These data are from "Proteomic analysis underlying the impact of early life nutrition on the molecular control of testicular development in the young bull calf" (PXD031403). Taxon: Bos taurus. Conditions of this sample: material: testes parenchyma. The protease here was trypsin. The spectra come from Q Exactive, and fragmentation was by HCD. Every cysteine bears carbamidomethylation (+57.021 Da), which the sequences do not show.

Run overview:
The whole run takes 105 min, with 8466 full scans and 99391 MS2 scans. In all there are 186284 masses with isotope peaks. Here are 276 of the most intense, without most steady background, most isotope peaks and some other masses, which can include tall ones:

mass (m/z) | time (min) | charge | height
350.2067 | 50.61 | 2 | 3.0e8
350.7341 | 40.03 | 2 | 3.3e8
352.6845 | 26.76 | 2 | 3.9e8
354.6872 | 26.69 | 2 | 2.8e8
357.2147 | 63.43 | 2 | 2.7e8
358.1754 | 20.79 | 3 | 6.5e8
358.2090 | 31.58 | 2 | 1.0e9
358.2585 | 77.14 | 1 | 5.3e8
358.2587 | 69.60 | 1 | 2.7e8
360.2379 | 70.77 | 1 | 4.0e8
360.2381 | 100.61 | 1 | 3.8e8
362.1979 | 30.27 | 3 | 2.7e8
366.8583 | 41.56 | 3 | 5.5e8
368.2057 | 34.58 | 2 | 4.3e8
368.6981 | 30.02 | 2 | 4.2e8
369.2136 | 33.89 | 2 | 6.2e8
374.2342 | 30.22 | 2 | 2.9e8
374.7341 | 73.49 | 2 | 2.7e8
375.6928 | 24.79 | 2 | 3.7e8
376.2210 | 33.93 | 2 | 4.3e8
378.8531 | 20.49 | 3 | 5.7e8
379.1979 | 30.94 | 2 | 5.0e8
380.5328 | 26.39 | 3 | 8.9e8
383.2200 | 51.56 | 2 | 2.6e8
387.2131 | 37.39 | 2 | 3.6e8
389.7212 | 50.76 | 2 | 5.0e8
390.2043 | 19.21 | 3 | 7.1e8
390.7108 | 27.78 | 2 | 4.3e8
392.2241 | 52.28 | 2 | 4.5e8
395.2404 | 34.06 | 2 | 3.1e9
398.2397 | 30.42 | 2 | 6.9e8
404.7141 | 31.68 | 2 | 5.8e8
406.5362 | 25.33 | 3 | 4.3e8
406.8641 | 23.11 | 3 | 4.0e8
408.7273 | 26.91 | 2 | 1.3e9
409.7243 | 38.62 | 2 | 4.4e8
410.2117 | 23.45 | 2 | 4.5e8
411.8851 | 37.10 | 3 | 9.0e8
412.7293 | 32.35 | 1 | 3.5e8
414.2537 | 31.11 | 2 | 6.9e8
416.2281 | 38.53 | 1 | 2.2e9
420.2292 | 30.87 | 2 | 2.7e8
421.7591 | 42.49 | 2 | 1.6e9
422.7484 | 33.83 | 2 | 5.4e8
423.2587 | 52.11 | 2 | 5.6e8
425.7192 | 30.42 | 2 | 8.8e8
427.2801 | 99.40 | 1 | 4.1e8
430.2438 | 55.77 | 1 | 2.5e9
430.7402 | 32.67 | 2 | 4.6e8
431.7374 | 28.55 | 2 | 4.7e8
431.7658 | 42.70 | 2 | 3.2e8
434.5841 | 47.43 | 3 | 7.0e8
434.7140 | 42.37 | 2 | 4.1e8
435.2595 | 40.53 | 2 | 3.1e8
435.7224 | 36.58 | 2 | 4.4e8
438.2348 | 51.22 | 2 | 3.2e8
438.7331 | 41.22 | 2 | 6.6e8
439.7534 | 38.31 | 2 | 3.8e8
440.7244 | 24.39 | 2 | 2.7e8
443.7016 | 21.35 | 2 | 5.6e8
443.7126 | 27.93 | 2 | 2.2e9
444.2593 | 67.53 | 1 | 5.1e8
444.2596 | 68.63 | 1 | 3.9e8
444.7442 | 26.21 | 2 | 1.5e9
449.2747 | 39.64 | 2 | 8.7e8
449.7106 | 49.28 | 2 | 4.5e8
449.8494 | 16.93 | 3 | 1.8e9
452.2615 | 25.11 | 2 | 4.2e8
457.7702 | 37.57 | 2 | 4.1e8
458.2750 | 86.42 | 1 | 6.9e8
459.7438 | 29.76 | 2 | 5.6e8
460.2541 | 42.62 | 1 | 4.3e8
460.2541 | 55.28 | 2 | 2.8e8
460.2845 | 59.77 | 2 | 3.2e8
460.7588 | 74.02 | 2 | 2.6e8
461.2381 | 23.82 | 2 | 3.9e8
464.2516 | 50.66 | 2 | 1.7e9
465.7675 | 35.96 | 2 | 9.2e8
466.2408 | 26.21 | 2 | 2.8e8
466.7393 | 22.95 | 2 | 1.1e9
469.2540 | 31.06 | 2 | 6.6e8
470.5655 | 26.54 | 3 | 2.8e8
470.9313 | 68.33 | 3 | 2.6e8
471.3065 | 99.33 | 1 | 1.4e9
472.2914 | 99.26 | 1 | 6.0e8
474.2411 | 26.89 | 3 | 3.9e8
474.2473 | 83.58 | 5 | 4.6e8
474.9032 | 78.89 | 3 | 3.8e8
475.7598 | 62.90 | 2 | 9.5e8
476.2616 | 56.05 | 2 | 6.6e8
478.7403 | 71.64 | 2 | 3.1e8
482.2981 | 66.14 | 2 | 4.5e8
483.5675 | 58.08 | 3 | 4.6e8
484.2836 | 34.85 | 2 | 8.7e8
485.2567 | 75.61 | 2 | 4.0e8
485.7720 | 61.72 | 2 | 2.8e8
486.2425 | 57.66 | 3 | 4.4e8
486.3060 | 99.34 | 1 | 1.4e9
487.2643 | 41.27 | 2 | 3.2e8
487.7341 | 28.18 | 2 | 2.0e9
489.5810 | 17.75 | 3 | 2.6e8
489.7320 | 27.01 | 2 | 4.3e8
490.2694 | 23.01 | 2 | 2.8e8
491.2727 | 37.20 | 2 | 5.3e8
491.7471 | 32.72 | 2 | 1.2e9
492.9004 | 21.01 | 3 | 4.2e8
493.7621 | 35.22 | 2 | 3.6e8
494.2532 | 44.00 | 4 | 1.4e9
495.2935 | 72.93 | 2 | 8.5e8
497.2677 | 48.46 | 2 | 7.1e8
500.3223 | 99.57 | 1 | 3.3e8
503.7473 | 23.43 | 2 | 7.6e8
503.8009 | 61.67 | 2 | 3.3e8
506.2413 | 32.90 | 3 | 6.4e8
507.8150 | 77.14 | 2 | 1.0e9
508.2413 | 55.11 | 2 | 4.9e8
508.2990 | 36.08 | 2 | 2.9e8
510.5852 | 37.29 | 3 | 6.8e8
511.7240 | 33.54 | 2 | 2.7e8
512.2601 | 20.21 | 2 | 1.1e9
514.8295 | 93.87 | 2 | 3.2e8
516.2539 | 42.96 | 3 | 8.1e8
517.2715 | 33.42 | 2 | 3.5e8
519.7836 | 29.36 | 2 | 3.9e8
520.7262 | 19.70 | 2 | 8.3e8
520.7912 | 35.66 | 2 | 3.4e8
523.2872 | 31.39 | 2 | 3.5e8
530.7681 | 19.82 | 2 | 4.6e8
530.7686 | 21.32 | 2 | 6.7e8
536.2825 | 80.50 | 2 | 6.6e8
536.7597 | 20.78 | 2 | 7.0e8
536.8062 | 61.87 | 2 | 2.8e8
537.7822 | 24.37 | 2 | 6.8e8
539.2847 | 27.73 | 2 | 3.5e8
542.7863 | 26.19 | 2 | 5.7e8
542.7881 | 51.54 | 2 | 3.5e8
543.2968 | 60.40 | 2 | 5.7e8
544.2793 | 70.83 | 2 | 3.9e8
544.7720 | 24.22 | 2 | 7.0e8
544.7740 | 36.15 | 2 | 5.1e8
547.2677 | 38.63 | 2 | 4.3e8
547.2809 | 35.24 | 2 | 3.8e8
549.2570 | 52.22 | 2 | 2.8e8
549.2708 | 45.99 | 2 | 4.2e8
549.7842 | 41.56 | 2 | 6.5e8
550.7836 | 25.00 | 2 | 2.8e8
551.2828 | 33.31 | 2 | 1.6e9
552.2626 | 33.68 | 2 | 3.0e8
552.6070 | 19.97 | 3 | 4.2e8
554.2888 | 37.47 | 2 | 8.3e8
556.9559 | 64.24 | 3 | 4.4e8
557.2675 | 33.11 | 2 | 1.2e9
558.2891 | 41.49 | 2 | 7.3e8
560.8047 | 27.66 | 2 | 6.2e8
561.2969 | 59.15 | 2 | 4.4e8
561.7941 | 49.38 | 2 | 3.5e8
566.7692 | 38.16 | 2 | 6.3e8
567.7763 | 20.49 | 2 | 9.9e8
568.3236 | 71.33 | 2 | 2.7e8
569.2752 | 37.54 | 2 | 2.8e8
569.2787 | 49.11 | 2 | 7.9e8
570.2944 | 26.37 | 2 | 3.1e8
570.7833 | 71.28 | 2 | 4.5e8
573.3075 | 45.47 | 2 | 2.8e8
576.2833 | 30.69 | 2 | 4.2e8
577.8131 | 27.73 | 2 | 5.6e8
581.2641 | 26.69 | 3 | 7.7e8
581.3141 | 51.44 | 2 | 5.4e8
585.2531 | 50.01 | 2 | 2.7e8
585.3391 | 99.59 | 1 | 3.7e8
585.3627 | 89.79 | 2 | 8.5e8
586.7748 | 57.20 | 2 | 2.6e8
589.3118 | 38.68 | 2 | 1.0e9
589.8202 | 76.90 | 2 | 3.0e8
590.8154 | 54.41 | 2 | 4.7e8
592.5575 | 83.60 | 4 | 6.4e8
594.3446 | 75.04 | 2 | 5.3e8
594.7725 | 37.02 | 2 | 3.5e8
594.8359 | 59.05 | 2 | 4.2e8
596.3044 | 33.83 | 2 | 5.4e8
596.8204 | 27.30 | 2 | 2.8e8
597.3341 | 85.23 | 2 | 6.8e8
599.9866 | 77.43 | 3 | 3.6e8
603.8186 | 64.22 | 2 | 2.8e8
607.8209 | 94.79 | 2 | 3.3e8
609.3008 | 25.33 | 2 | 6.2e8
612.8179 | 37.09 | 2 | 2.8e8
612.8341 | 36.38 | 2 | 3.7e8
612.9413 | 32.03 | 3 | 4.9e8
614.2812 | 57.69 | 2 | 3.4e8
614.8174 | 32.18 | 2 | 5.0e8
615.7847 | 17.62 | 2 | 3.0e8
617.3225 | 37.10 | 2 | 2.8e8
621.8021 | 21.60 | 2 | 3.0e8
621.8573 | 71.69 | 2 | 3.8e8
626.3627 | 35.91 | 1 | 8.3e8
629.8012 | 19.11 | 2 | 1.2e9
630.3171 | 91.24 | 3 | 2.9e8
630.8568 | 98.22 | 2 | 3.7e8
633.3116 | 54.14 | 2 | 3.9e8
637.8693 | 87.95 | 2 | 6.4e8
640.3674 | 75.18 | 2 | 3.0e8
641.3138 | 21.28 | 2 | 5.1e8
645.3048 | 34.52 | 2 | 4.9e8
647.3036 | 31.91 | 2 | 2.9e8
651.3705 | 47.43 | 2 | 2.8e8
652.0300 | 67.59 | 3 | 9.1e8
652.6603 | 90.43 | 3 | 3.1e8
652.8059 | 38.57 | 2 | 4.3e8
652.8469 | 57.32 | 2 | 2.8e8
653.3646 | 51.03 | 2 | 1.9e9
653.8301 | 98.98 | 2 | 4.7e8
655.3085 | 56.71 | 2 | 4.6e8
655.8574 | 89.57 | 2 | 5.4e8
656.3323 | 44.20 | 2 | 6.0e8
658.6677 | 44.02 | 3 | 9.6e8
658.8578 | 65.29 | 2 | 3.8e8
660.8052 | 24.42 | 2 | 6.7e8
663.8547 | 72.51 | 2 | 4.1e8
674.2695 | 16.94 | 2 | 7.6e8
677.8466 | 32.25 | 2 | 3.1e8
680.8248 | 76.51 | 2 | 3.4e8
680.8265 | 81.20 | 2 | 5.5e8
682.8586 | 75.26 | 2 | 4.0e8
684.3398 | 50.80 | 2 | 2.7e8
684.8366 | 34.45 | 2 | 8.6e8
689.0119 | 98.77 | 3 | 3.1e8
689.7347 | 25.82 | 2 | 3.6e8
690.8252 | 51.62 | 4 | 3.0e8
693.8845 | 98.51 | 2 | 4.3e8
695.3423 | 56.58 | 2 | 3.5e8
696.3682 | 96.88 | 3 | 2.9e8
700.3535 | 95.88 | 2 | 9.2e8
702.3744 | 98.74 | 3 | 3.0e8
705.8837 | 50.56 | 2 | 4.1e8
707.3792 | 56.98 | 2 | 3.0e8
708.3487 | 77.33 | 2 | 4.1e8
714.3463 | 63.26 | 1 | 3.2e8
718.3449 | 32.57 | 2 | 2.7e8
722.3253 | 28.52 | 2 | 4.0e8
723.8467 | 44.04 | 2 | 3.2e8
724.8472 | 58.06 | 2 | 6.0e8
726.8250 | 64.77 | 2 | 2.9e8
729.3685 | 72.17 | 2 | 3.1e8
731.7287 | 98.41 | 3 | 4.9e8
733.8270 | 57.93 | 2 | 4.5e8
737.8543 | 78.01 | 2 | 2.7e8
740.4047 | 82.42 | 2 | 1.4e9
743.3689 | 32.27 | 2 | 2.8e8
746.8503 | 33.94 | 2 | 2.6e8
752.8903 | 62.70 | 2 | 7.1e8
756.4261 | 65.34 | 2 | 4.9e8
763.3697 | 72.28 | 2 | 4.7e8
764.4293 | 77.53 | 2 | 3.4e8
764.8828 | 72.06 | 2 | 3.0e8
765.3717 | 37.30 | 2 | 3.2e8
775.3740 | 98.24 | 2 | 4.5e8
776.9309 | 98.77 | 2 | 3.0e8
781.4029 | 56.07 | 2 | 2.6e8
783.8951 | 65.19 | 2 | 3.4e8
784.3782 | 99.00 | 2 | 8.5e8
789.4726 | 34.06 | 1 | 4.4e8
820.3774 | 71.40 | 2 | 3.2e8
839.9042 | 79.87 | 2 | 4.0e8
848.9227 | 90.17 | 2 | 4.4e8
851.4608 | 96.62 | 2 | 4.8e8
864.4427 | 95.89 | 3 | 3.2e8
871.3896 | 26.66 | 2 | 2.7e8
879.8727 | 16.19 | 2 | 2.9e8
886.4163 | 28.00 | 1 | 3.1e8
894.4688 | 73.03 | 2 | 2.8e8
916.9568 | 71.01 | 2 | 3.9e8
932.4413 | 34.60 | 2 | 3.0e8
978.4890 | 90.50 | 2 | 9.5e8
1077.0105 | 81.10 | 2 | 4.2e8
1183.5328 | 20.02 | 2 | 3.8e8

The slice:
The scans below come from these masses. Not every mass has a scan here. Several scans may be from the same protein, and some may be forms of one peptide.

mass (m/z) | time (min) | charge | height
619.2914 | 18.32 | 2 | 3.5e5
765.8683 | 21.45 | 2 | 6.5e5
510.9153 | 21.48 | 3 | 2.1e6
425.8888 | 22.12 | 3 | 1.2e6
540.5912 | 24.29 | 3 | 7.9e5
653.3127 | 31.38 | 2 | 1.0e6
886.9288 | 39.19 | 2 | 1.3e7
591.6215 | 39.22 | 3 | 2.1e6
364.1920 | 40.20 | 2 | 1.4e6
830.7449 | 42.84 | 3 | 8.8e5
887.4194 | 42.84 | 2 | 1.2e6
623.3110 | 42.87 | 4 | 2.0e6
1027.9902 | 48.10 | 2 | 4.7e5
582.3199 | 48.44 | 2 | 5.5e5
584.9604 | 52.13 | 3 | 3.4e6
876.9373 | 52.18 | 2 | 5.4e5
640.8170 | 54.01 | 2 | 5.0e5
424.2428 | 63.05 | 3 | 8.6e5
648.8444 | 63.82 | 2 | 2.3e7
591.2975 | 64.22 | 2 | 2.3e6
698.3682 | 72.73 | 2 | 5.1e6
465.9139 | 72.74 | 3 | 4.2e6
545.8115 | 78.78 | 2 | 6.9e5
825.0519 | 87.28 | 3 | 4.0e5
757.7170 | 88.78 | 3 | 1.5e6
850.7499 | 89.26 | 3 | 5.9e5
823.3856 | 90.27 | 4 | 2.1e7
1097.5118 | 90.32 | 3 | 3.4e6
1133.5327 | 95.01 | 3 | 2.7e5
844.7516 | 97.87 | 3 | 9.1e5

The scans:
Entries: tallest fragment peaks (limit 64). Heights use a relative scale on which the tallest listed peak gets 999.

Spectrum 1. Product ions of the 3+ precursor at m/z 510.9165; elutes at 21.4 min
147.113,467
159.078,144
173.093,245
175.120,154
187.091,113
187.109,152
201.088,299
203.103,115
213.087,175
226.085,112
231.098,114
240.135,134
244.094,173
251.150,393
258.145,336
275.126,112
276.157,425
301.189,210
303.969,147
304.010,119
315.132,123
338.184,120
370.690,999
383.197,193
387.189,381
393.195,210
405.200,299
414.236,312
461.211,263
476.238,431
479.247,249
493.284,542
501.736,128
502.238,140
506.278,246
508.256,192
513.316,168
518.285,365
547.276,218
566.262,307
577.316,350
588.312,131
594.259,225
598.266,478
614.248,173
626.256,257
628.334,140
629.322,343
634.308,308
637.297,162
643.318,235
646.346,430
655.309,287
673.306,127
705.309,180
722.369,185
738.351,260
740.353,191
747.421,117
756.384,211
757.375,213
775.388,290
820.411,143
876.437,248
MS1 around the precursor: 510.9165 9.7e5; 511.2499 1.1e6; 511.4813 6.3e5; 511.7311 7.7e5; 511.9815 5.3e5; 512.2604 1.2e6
Assignments: 147.113 y1 | 203.103 y3(2+) | 251.150 b2 | 258.145 y2-H2O | 276.157 y2 | 338.184 b3 | 387.189 y3-H2O | 405.200 y3 | 508.256 b5-H2O | 518.285 y4 | 628.334 y5-H2O | 629.322 y5-NH3 | 637.297 b6-H2O | 646.346 y5 | 655.309 b6 | 738.351 b7-H2O | 757.375 y6-H2O | 775.388 y6 | 876.437 y7
Possible peptides:
- LHSSTETEQIEEK (0.99)

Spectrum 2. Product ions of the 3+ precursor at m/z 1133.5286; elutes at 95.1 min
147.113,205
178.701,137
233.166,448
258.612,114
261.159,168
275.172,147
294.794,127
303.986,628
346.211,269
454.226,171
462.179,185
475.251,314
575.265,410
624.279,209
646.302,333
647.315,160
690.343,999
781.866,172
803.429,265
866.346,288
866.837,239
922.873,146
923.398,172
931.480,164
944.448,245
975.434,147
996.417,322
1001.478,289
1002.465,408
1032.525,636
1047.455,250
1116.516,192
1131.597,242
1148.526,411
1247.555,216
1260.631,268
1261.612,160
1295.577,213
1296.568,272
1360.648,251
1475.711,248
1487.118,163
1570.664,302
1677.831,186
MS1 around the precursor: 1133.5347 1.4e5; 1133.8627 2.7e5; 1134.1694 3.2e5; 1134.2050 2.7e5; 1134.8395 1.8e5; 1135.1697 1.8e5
Assignments: 147.113 y1 | 233.166 internal FI-CO | 261.159 internal FI | 275.172 y2 | 346.211 y3 | 462.179 b4 | 475.251 y4 | 575.265 b5 | 646.302 b6 | 690.343 y6 | 803.429 y7 | 931.480 y8 | 1002.465 b10 | 1032.525 y9 | 1116.516 b11 | 1131.597 y10 | 1247.555 b12 | 1260.631 y11 | 1360.648 b13 | 1475.711 y13 | 1677.831 y15
Possible peptides:
- PGCFIAGADLNMLNSCTTSQEVTQISQEAQK (0.99)

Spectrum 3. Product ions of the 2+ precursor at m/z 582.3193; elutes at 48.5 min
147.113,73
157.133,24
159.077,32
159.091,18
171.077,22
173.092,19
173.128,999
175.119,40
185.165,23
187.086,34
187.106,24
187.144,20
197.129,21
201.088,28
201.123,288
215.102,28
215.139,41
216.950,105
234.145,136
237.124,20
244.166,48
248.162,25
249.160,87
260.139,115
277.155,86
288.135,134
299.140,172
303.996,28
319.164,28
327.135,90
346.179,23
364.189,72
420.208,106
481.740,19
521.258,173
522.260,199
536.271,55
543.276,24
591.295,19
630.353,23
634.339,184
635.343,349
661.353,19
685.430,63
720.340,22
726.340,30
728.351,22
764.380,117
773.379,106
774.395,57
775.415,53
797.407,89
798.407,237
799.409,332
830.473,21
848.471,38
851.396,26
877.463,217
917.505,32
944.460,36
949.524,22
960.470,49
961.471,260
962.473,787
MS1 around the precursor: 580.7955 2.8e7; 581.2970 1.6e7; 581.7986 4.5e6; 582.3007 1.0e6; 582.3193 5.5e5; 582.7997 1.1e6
Assignments: 147.113 y1 | 187.106 a2 | 215.102 b2 | 244.166 y2 | 685.430 y6 | 774.395 b7-H2O | 830.473 y7-H2O | 848.471 y7 | 949.524 y8
Possible peptides:
- VDTYTLVQPK (0.90)
Likely also present: SIYYITGESK, charge 2, m/z 580.80; its peaks: 201.123 b2 | 234.145 y2 | 364.189 b3 | 420.208 y4 | 521.258 y5 | 634.339 y6 | 797.407 y7 | 798.407 b7 | 960.470 y8

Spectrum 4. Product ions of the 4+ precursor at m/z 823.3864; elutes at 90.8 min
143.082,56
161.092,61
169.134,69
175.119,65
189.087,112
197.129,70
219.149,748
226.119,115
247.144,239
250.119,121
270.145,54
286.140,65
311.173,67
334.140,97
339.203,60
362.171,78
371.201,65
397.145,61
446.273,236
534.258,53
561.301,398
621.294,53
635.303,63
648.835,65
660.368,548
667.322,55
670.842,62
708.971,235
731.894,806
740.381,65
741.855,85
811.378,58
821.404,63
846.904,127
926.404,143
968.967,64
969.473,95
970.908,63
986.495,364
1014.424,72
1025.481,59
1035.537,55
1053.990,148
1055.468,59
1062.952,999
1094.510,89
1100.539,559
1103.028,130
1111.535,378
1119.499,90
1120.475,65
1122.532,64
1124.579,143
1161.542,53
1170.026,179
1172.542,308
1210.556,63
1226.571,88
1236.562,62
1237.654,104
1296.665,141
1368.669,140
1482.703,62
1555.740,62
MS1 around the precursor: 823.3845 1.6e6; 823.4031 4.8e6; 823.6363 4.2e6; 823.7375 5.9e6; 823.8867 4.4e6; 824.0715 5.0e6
Assignments: 161.092 a2 | 189.087 b2 | 334.140 b3-H2O | 371.201 y3 | 534.258 b5-H2O | 621.294 b6-H2O | 708.971 y18(3+) | 821.404 b8-H2O | 970.908 y16(2+) | 1014.424 y17(2+) | 1035.537 b10-H2O | 1062.952 y18(2+) | 1094.510 y9 | 1119.499 y19(2+) | 1170.026 y20(2+) | 1226.571 y21(2+)
Possible peptides:
- STYSLSSILTLPSSEYQSHDAYTCEVSHK (0.90)

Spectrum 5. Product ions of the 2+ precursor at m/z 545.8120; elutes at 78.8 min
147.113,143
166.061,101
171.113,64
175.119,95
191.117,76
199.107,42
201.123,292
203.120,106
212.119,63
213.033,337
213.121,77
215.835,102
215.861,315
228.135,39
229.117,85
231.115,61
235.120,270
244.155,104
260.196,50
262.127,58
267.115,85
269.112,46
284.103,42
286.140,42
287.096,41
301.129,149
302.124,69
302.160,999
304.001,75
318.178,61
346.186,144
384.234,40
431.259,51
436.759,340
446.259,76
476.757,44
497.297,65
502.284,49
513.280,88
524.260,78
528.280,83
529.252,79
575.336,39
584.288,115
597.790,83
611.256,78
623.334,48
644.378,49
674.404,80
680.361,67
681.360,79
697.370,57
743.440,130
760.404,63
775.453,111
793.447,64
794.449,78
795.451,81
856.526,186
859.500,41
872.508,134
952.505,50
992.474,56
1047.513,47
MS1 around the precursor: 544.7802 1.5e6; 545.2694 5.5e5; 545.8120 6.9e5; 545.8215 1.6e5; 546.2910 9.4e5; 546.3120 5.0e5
Assignments: 147.113 y1 | 191.117 a2 | 260.196 y2 | 436.759 y8(2+) | 575.336 y5 | 674.404 y6 | 775.453 y7 | 872.508 y8
Possible peptides:
- FAPTVSDLLK (0.90)

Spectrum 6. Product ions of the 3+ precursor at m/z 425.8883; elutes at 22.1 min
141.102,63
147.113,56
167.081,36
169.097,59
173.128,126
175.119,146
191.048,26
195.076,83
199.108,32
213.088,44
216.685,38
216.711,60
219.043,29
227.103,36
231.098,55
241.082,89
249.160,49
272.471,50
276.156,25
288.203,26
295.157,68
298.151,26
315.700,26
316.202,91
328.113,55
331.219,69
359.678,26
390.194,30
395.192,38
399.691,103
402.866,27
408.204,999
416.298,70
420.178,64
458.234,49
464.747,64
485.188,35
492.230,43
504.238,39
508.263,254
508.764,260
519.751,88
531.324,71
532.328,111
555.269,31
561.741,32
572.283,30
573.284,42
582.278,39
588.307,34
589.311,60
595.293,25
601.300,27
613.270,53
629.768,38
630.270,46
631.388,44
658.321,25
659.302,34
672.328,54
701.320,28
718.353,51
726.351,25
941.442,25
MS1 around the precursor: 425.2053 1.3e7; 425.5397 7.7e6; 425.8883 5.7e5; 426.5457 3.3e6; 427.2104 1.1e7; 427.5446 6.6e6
Assignments: none
Possible peptides: no reliable match

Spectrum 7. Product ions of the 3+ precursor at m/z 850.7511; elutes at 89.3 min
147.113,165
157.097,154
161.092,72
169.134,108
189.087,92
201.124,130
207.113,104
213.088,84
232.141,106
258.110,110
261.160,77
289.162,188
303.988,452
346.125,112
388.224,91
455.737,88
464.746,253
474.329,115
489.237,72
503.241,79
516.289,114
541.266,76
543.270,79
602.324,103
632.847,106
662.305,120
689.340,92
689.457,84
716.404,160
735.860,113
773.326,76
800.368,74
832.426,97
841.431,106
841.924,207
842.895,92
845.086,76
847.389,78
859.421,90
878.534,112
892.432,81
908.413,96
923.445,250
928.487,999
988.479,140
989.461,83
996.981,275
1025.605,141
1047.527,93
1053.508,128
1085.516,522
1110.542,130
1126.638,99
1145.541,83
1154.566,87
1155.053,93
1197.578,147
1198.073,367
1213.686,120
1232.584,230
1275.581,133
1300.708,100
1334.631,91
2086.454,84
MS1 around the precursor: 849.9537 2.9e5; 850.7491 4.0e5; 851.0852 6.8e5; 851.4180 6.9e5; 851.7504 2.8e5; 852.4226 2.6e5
Assignments: 157.097 b2 | 232.141 y2 | 489.237 y4 | 541.266 b6-NH3 | 543.270 y9(2+) | 602.324 y5 | 735.860 y12(2+) | 800.368 y13(2+) | 841.431 y7-H2O | 845.086 prec-NH3(3+) | 859.421 y7 | 923.445 y15(2+) | 988.479 y8 | 996.981 y16(2+) | 1053.508 y17(2+) | 1085.516 y9 | 1110.542 y18(2+) | 1145.541 y19-NH3(2+) | 1197.578 y20(2+) | 1198.073 y20(2+)+i | 1232.584 y10
Possible peptides:
- GVSSNLFFVEHTFPEQEIQEGR (0.99)

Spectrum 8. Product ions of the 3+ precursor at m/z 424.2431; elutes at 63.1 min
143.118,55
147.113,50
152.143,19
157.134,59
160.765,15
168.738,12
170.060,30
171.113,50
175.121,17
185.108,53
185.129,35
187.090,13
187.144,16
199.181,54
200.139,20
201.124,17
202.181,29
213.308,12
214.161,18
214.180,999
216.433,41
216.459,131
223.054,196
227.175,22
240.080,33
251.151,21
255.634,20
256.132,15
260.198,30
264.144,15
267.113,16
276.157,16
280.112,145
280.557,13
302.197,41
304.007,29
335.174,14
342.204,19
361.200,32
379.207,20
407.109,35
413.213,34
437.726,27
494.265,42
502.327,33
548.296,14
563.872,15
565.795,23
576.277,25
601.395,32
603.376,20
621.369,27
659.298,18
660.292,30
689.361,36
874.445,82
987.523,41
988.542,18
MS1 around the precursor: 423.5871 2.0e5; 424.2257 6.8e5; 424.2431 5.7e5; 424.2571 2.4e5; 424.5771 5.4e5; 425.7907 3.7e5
Assignments: 143.118 a2 | 147.113 y1 | 171.113 b2 | 276.157 y2 | 413.213 y3 | 437.726 y7(2+) | 494.265 y8(2+) | 576.277 y4 | 689.361 y5 | 874.445 y7 | 987.523 y8
Possible peptides:
- VAILGQLYHEK (0.99)

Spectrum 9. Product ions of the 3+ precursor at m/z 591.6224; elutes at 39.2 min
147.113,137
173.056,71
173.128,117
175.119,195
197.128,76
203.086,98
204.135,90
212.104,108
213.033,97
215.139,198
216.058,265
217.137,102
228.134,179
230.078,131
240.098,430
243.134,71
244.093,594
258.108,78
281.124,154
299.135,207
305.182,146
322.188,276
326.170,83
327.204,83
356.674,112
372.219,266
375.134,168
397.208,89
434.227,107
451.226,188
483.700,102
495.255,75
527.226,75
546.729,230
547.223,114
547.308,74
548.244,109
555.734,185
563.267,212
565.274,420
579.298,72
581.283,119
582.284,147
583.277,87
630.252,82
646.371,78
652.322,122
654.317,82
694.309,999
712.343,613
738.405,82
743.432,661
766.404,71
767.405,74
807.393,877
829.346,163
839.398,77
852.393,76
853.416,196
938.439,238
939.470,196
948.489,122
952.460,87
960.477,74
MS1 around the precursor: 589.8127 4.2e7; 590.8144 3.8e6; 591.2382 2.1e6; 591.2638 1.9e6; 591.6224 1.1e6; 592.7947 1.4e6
Assignments: 147.113 y1 | 228.134 b2 | 327.204 b3 | 372.219 y7(2+) | 547.308 y5 | 646.371 y6 | 743.432 y7 | 852.393 b8-H2O | 960.477 y9
Possible peptides:
- VQVQDNEGCPVEATVK (0.90)
Likely also present: GDAMIMEETGK, charge 2, m/z 591.26; its peaks: 173.056 b2 | 204.135 y2 | 244.093 b3 | 305.182 y3 | 375.134 b4 | 434.227 y4 | 563.267 y5 | 694.309 y6 | 807.393 y7

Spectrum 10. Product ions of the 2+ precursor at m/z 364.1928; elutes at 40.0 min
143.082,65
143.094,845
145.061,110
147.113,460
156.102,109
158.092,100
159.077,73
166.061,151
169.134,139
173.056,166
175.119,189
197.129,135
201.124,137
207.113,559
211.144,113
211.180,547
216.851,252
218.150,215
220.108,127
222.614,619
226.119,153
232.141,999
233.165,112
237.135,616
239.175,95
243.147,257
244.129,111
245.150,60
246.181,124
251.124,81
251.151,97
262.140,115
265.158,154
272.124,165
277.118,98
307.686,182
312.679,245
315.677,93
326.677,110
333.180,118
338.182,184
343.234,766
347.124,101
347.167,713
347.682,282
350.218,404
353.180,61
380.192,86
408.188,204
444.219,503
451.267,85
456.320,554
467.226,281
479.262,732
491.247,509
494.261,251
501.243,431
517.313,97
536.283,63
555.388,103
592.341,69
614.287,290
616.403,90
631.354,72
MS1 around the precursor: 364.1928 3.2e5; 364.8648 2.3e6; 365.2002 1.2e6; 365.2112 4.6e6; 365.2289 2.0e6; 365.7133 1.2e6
Assignments: 147.113 y1 | 201.124 y2-NH3 | 218.150 y2 | 237.135 b2 | 333.180 y3 | 491.247 y5
Possible peptides:
- HVSADAK (0.90)
Likely also present: VHIEIGPDGR, charge 3, m/z 364.86; its peaks: 175.119 y1 | 232.141 y2 | 347.167 y3 | 350.218 b3 | 444.219 y4 | 479.262 b4 | 501.243 y5 | 592.341 b5

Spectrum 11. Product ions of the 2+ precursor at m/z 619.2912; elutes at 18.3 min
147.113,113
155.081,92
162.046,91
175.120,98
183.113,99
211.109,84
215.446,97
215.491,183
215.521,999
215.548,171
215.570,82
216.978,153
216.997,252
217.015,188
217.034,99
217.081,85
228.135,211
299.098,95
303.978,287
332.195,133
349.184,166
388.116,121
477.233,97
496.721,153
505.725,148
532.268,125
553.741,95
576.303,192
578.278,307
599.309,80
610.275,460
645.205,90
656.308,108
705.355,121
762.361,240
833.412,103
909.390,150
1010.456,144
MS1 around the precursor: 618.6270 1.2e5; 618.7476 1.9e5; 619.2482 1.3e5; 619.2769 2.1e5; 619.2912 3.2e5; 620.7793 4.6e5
Assignments: 147.113 y1 | 211.109 b2-NH3 | 228.135 b2 | 332.195 y3 | 496.721 y9-H2O(2+) | 505.725 y9(2+) | 532.268 y5 | 553.741 y10-H2O(2+) | 610.275 prec-H2O(2+) | 762.361 y7 | 909.390 y8 | 1010.456 y9
Possible peptides:
- LNTM(ox)TEAEANK (0.99)

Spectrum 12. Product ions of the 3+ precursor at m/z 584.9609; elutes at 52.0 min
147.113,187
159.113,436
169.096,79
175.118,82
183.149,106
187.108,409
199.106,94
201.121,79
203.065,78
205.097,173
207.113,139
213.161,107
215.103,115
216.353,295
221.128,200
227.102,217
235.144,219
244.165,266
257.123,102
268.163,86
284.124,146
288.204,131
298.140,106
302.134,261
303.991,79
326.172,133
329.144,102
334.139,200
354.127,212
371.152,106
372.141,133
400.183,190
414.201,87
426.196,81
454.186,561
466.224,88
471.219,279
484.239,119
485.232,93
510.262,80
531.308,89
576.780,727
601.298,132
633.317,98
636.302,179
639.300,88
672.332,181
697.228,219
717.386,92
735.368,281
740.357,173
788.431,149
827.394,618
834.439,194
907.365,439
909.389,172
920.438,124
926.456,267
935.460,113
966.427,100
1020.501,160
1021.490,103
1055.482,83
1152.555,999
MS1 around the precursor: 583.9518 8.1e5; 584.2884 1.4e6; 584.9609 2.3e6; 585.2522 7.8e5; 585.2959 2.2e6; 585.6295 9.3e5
Assignments: 147.113 y1 | 159.113 a2 | 169.096 b2-H2O | 187.108 b2 | 244.165 y2 | 268.163 b3-H2O | 284.124 internal SVD-H2O | 302.134 internal SVD | 326.172 internal PEV | 414.201 y7(2+) | 510.262 y4 | 576.780 y10(2+) | 633.317 y11(2+) | 639.300 y5 | 740.357 y6 | 827.394 y7 | 926.456 y8 | 1152.555 y10
Possible peptides:
- VSVDSLPEVSTEEHPK (0.99)

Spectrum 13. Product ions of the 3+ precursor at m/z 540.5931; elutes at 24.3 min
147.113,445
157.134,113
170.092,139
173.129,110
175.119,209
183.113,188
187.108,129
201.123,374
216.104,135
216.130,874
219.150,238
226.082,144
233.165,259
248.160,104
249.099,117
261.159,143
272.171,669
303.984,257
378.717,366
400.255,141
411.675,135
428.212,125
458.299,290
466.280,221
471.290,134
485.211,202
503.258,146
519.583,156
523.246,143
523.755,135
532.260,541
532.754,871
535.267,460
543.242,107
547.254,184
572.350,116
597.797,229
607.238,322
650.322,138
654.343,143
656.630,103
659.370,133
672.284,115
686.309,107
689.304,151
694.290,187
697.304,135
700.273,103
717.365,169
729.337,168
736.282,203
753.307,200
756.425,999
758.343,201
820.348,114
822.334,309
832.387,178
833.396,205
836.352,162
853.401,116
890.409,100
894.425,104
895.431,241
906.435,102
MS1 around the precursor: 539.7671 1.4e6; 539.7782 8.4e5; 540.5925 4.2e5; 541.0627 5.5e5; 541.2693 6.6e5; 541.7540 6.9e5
Assignments: 147.113 y1 | 248.160 y2 | 378.717 y7(2+) | 428.212 b4-CH4SO | 458.299 y4 | 543.242 b5-CH4SO | 607.238 b5 | 659.370 y6 | 672.284 b6-CH4SO | 736.282 b6 | 756.425 y7
Possible peptides:
- KSEM(ox)DEQPSNPITK (0.99)

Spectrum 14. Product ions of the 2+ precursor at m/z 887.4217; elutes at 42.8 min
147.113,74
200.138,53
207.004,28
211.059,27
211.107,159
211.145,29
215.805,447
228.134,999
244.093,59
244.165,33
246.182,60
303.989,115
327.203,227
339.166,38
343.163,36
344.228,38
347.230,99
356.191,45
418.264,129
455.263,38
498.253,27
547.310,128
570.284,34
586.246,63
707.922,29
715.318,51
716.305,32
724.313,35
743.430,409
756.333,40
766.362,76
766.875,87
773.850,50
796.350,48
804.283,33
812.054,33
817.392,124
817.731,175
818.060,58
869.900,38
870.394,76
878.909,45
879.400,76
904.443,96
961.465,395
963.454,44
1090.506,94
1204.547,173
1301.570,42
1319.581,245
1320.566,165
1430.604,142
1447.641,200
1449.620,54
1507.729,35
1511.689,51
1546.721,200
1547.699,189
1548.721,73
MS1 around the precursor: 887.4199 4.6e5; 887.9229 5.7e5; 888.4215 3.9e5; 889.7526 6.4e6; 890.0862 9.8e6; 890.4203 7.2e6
Assignments: none
Possible peptides: no confident match

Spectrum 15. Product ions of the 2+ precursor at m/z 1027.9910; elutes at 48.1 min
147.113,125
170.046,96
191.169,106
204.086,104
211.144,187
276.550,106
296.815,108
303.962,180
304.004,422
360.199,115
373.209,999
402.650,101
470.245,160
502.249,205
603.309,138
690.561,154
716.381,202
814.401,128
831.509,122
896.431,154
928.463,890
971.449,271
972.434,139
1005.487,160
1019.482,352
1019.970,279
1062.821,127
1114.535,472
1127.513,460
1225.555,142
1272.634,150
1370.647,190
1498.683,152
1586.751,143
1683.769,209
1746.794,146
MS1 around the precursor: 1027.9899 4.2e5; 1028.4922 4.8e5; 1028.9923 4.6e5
Assignments: 147.113 y1 | 211.144 b2 | 373.209 y3 | 470.245 b4 | 502.249 y4 | 603.309 y5 | 716.381 y6 | 928.463 y8 | 971.449 y17(2+) | 1019.482 prec-NH3(2+) | 1114.535 y10 | 1127.513 b10 | 1225.555 y11-NH3 | 1370.647 y12 | 1498.683 y13
Possible peptides:
- LPVCSQQQGEPDLTEPEK (0.99)

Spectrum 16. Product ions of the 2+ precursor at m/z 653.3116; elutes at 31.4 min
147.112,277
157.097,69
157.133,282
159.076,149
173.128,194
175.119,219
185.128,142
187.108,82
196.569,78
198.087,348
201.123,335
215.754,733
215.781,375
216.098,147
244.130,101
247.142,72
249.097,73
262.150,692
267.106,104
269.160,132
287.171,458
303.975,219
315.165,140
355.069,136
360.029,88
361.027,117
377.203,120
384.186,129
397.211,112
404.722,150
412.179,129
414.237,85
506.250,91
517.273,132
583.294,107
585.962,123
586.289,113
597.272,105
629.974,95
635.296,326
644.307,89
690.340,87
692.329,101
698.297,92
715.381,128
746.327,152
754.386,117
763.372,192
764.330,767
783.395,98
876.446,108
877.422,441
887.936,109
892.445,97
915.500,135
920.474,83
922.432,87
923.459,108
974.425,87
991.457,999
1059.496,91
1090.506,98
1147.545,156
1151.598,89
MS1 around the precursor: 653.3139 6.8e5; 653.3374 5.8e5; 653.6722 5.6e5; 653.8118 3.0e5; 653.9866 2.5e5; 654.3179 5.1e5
Assignments: 147.112 y1 | 159.076 b2 | 198.087 b3-H2O | 216.098 b3 | 244.130 internal SGV | 287.171 a4 | 315.165 b4 | 377.203 y3 | 412.179 b5-NH3 | 506.250 y4 | 635.296 y5 | 644.307 prec-H2O(2+) | 746.327 y6-H2O | 764.330 y6 | 877.422 y7 | 974.425 y8-NH3 | 991.457 y8 | 1090.506 y9 | 1147.545 y10
Possible peptides:
- ASGVNIEEETEK (0.99)

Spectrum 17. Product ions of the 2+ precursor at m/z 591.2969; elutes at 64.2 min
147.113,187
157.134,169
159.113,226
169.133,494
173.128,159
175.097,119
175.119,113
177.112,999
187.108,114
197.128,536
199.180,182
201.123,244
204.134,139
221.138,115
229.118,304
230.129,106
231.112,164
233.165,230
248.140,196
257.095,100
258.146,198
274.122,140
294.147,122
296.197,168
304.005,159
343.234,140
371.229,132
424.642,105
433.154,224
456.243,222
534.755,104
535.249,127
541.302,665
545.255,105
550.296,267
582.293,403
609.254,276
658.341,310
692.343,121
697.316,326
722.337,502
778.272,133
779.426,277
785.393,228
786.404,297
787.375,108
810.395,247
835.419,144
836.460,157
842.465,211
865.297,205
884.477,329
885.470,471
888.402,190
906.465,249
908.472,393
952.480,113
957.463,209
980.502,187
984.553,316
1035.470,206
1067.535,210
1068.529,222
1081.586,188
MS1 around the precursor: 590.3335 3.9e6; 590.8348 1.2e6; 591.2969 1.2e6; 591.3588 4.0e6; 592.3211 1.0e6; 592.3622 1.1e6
Assignments: 147.113 y1 | 248.140 a2 | 294.147 y2 | 545.255 y5-CH4SO | 582.293 prec-H2O(2+) | 609.254 y5 | 658.341 y6-CH4SO | 722.337 y6 | 835.419 y7 | 842.465 y8-CH4SO | 906.465 y8 | 1035.470 b9
Possible peptides:
- QFAILDEAM(ox)K (0.85)
- another sequence or form (0.15)

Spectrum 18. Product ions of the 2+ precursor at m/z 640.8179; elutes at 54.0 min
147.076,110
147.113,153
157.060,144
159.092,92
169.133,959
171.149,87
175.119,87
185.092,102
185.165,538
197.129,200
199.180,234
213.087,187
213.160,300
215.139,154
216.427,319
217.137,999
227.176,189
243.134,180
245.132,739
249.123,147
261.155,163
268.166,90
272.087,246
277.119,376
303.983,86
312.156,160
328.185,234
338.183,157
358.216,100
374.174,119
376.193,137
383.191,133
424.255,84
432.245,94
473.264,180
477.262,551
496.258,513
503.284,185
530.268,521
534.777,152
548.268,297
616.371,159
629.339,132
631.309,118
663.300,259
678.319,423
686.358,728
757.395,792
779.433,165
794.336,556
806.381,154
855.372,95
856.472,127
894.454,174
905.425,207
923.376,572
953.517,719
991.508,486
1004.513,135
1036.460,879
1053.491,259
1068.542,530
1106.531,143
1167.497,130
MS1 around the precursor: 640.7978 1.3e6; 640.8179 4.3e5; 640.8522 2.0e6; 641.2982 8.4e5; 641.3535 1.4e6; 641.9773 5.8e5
Assignments: 175.119 y1 | 249.123 a2 | 277.119 b2 | 338.183 y2 | 376.193 b3 | 678.319 y5 | 806.381 y6 | 1004.513 y8 | 1106.531 b9
Possible peptides:
- FEVVQPQDYR (0.90)
Likely also present: LMIEMDGTENK, charge 2, m/z 640.80; its peaks: 147.113 y1 | 245.132 b2 | 261.155 y2 | 358.216 b3 | 548.268 y5 | 663.300 y6 | 794.336 y7 | 923.376 y8 | 1036.460 y9 | 1167.497 y10

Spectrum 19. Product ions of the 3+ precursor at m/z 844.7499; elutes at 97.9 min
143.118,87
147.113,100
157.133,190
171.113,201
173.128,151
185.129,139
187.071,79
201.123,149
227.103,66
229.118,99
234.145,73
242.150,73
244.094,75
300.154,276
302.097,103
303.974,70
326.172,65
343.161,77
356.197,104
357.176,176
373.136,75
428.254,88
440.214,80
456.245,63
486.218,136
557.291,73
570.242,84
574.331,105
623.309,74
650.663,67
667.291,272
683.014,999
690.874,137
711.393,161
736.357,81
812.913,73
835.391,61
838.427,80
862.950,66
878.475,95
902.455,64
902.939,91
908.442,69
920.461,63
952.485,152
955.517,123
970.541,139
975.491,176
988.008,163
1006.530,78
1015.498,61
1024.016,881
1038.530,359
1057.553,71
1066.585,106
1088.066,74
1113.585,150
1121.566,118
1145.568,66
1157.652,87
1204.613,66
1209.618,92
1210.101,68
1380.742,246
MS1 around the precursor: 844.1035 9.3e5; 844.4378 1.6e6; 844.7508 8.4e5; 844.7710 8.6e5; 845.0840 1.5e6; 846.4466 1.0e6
Assignments: 157.133 a2 | 185.129 b2 | 300.154 b3 | 302.097 internal DAD | 326.172 internal PEV | 356.197 y7(2+) | 486.218 b5 | 557.291 y11(2+) | 570.242 internal PEVED | 574.331 y6 | 667.291 internal PPEVED | 690.874 y14(2+) | 711.393 y7 | 812.913 y16(2+) | 908.442 b9 | 955.517 y9 | 975.491 y19(2+) | 1015.498 b20(2+) | 1024.016 y20(2+) | 1113.585 y11 | 1380.742 y14
Possible peptides:
- ALDADPPEVEDPAVSAMLHAVAASR (0.90)
Likely also present: LGADVTAVEFLGHVGGVGIDM(ox)EISK, charge 3, m/z 844.10; its peaks: 147.113 y1 | 171.113 b2 | 234.145 y2 | 242.150 b3 | 357.176 b4 | 456.245 b5 | 623.309 y5

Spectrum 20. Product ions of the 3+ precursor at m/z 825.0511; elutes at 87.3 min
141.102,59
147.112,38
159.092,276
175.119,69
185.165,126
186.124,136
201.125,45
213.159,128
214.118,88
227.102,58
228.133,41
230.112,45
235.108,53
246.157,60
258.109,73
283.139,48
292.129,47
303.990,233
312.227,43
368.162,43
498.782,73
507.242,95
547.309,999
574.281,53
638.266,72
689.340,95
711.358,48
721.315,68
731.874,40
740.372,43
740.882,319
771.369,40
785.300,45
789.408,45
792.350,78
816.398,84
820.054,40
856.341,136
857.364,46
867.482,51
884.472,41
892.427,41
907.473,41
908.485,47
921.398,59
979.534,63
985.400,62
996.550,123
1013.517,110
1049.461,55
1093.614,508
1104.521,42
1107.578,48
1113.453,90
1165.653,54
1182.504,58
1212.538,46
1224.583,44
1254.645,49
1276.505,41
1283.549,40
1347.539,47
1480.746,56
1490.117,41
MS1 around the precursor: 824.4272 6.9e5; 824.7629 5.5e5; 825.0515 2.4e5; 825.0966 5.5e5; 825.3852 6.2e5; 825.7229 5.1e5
Assignments: 175.119 y1 | 185.165 a2 | 213.159 b2 | 246.157 y2 | 312.227 b3 | 507.242 y4 | 638.266 y5 | 721.315 y18(3+) | 785.300 y6 | 792.350 y7-CH4SO | 856.341 y7 | 884.472 b8 | 985.400 y8 | 1013.517 b9 | 1113.453 y9 | 1276.505 y10 | 1283.549 y11-CH4SO | 1347.539 y11
Possible peptides:
- LVVTQEDVELAYQEAM(ox)MNM(ox)AR (0.70)
- LVVTQEDVELAYQEAM(ox)M(ox)NMAR (0.15)
- LVVTQEDVELAYQEAMM(ox)NM(ox)AR (0.10)
The doubt is over which residue is modified.

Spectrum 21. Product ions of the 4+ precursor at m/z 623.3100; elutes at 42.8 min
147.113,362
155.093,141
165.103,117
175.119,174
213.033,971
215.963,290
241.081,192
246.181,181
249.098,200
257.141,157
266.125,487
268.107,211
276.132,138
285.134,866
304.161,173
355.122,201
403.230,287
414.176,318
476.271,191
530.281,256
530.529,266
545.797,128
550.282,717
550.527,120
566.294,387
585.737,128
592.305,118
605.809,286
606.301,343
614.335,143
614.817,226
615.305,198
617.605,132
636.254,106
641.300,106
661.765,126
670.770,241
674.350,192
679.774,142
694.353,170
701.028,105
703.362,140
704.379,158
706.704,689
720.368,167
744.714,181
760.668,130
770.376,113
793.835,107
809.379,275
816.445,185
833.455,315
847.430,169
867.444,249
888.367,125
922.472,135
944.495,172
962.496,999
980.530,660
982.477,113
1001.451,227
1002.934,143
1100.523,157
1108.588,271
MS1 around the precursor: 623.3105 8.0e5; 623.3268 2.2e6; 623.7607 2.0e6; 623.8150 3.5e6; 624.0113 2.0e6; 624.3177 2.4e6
Assignments: 147.113 y1 | 241.081 b2-H2O | 355.122 b3-H2O | 530.281 y19(4+) | 530.529 y19(4+)+i | 615.305 y5-NH3 | 674.350 y18(3+) | 703.362 y6 | 706.704 y19(3+) | 744.714 y20(3+) | 816.445 y7 | 944.495 y8
Possible peptides:
- EENPGQRPAVTETHQLAELNEK (0.90)
Likely also present: HQLYIDETVK, charge 2, m/z 623.33; its peaks: 246.181 y2 | 266.125 b2 | 476.271 y4 | 704.379 y6 | 867.444 y7 | 980.530 y8 | 1108.588 y9

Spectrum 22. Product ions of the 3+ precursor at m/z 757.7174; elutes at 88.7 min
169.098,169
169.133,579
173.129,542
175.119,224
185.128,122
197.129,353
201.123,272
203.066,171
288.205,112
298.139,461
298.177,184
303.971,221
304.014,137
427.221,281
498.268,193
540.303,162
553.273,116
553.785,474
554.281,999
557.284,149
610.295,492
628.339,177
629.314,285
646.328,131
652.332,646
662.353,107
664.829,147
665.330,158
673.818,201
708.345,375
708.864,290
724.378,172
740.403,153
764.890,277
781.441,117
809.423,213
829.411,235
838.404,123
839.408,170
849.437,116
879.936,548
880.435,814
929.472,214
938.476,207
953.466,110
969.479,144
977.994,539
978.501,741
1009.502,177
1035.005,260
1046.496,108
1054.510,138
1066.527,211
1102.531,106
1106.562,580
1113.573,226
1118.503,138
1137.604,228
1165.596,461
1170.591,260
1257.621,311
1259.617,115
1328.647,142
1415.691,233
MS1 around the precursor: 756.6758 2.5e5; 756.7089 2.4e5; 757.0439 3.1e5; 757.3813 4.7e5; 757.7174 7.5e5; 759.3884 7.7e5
Assignments: 175.119 y1 | 203.066 b2 | 288.205 y2 | 298.139 b3-H2O | 298.177 internal SIP | 427.221 internal PVTE | 540.303 internal PVTEL | 557.284 y9(2+) | 629.314 y11(2+) | 652.332 y18(3+) | 664.829 y12(2+) | 665.330 y12(2+)+i | 708.345 y13(2+) | 740.403 y6 | 764.890 y14(2+) | 829.411 y15(2+) | 879.936 y16(2+) | 880.435 y16(2+)+i | 929.472 y17(2+) | 969.479 y18-NH3(2+) | 977.994 y18(2+) | 978.501 y18(2+)+i | 1113.573 y9 | 1170.591 y10 | 1257.621 y11 | 1328.647 y12 | 1415.691 y13
Possible peptides:
- DSIPVTELSASGPFESHDLLR via the M+1 peak (0.90)

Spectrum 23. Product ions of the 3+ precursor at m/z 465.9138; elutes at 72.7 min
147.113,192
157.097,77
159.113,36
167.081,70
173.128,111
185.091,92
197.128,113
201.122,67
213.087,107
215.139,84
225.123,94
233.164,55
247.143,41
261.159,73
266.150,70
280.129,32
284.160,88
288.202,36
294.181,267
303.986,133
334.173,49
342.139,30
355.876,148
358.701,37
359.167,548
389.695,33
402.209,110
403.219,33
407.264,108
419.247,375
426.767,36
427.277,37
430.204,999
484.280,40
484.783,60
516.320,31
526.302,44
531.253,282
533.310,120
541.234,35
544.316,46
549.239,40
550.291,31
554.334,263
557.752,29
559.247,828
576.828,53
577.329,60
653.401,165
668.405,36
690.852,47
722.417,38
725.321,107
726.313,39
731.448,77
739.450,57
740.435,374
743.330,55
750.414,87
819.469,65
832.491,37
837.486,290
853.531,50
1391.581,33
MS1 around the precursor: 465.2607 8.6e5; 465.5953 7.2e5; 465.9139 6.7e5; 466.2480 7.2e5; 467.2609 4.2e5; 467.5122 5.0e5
Assignments: 147.113 y1 | 157.097 internal PS-CO | 167.081 internal PS-H2O | 185.091 internal PS | 233.164 internal FL-CO | 247.143 internal VF | 261.159 internal FL | 266.150 internal PSV-H2O | 280.129 b5(2+) | 284.160 internal PSV | 294.181 y2 | 334.173 internal SVF | 342.139 b3-NH3 | 359.167 b3 | 402.209 a4 | 407.264 y3 | 419.247 y7(2+) | 430.204 b4 | 531.253 a5 | 541.234 b5-H2O | 544.316 internal PSVFL | 554.334 y4 | 559.247 b5 | 653.401 y5 | 722.417 y6-H2O | 725.321 b7-H2O | 740.435 y6 | 743.330 b7 | 819.469 y7-H2O | 837.486 y7
Possible peptides:
- RSDAEPSVFLFK (0.99)

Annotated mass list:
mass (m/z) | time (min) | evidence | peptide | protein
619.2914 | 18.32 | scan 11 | LNTM(ox)TEAEANK | ZNFX1
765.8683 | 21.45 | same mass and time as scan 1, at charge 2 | LHSSTETEQIEEK | MAP7 domain containing 3 (A0AAA9RTL1)
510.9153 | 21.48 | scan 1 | LHSSTETEQIEEK | MAP7 domain containing 3 (A0AAA9RTL1)
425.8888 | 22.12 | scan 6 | unassigned | -
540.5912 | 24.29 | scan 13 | KSEM(ox)DEQPSNPITK | MAP7 domain containing 3 (A0AAA9RTL1)
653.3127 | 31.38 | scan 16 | ASGVNIEEETEK | ZNFX1
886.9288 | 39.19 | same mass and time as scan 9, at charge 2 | VQVQDNEGCPVEATVK | FLNA
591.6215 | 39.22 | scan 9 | VQVQDNEGCPVEATVK | FLNA
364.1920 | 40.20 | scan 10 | HVSADAK | SNX29
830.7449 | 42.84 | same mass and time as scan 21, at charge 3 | EENPGQRPAVTETHQLAELNEK | SRRM2
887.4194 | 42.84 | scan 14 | unassigned | -
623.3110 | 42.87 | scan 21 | EENPGQRPAVTETHQLAELNEK | SRRM2
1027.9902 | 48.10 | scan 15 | LPVCSQQQGEPDLTEPEK | CCDC97
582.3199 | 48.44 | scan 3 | VDTYTLVQPK | ZNFX1
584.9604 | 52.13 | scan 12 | VSVDSLPEVSTEEHPK | MAP7 domain containing 3 (A0AAA9RTL1)
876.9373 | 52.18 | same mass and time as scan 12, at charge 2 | VSVDSLPEVSTEEHPK | MAP7 domain containing 3 (A0AAA9RTL1)
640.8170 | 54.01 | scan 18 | FEVVQPQDYR | RIN3
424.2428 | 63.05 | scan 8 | VAILGQLYHEK | CCDC97
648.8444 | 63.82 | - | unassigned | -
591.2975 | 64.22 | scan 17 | QFAILDEAM(ox)K | PROS1
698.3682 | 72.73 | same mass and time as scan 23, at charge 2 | RSDAEPSVFLFK | IGK
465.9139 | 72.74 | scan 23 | RSDAEPSVFLFK | IGK
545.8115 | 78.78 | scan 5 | FAPTVSDLLK | SNX29
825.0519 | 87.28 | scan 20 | LVVTQEDVELAYQEAM(ox)MNM(ox)AR (site uncertain) | SEPHS1
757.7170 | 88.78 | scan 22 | DSIPVTELSASGPFESHDLLR via the M+1 peak | POMP
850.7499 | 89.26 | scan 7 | GVSSNLFFVEHTFPEQEIQEGR | ZNFX1
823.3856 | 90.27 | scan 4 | STYSLSSILTLPSSEYQSHDAYTCEVSHK | IGK
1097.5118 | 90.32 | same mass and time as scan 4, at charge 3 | STYSLSSILTLPSSEYQSHDAYTCEVSHK | IGK
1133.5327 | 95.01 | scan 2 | PGCFIAGADLNMLNSCTTSQEVTQISQEAQK | HADHA
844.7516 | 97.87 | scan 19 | ALDADPPEVEDPAVSAMLHAVAASR | CCDC97

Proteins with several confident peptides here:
- Scans 1, 12 and 13: 3 peptides of MAP7 domain containing 3 (A0AAA9RTL1). These scans cover residues 34-46, 278-293 and 441-454 of its 848 residues.
- Scans 3, 7, 11 and 16: 4 peptides of NFX1-type zinc finger-containing protein 1 (ZNFX1, E1BN24). These scans cover residues 283-294, 317-326, 910-920 and 1107-1128 of its 1918 residues.
- Scans 4 and 23: 2 peptides of IGK protein (IGK, B0JYP6). These scans cover residues 133-144 and 197-225 of its 240 residues.
- Scans 5 and 10: 2 peptides of Sorting nexin-29 (SNX29, Q08DX0). These scans cover residues 189-198 and 247-253 of its 817 residues.
- Scans 8, 15 and 19: 3 peptides of Coiled-coil domain containing 97 (CCDC97, A0AAA9TZZ2). These scans cover residues 48-101 of its 374 residues.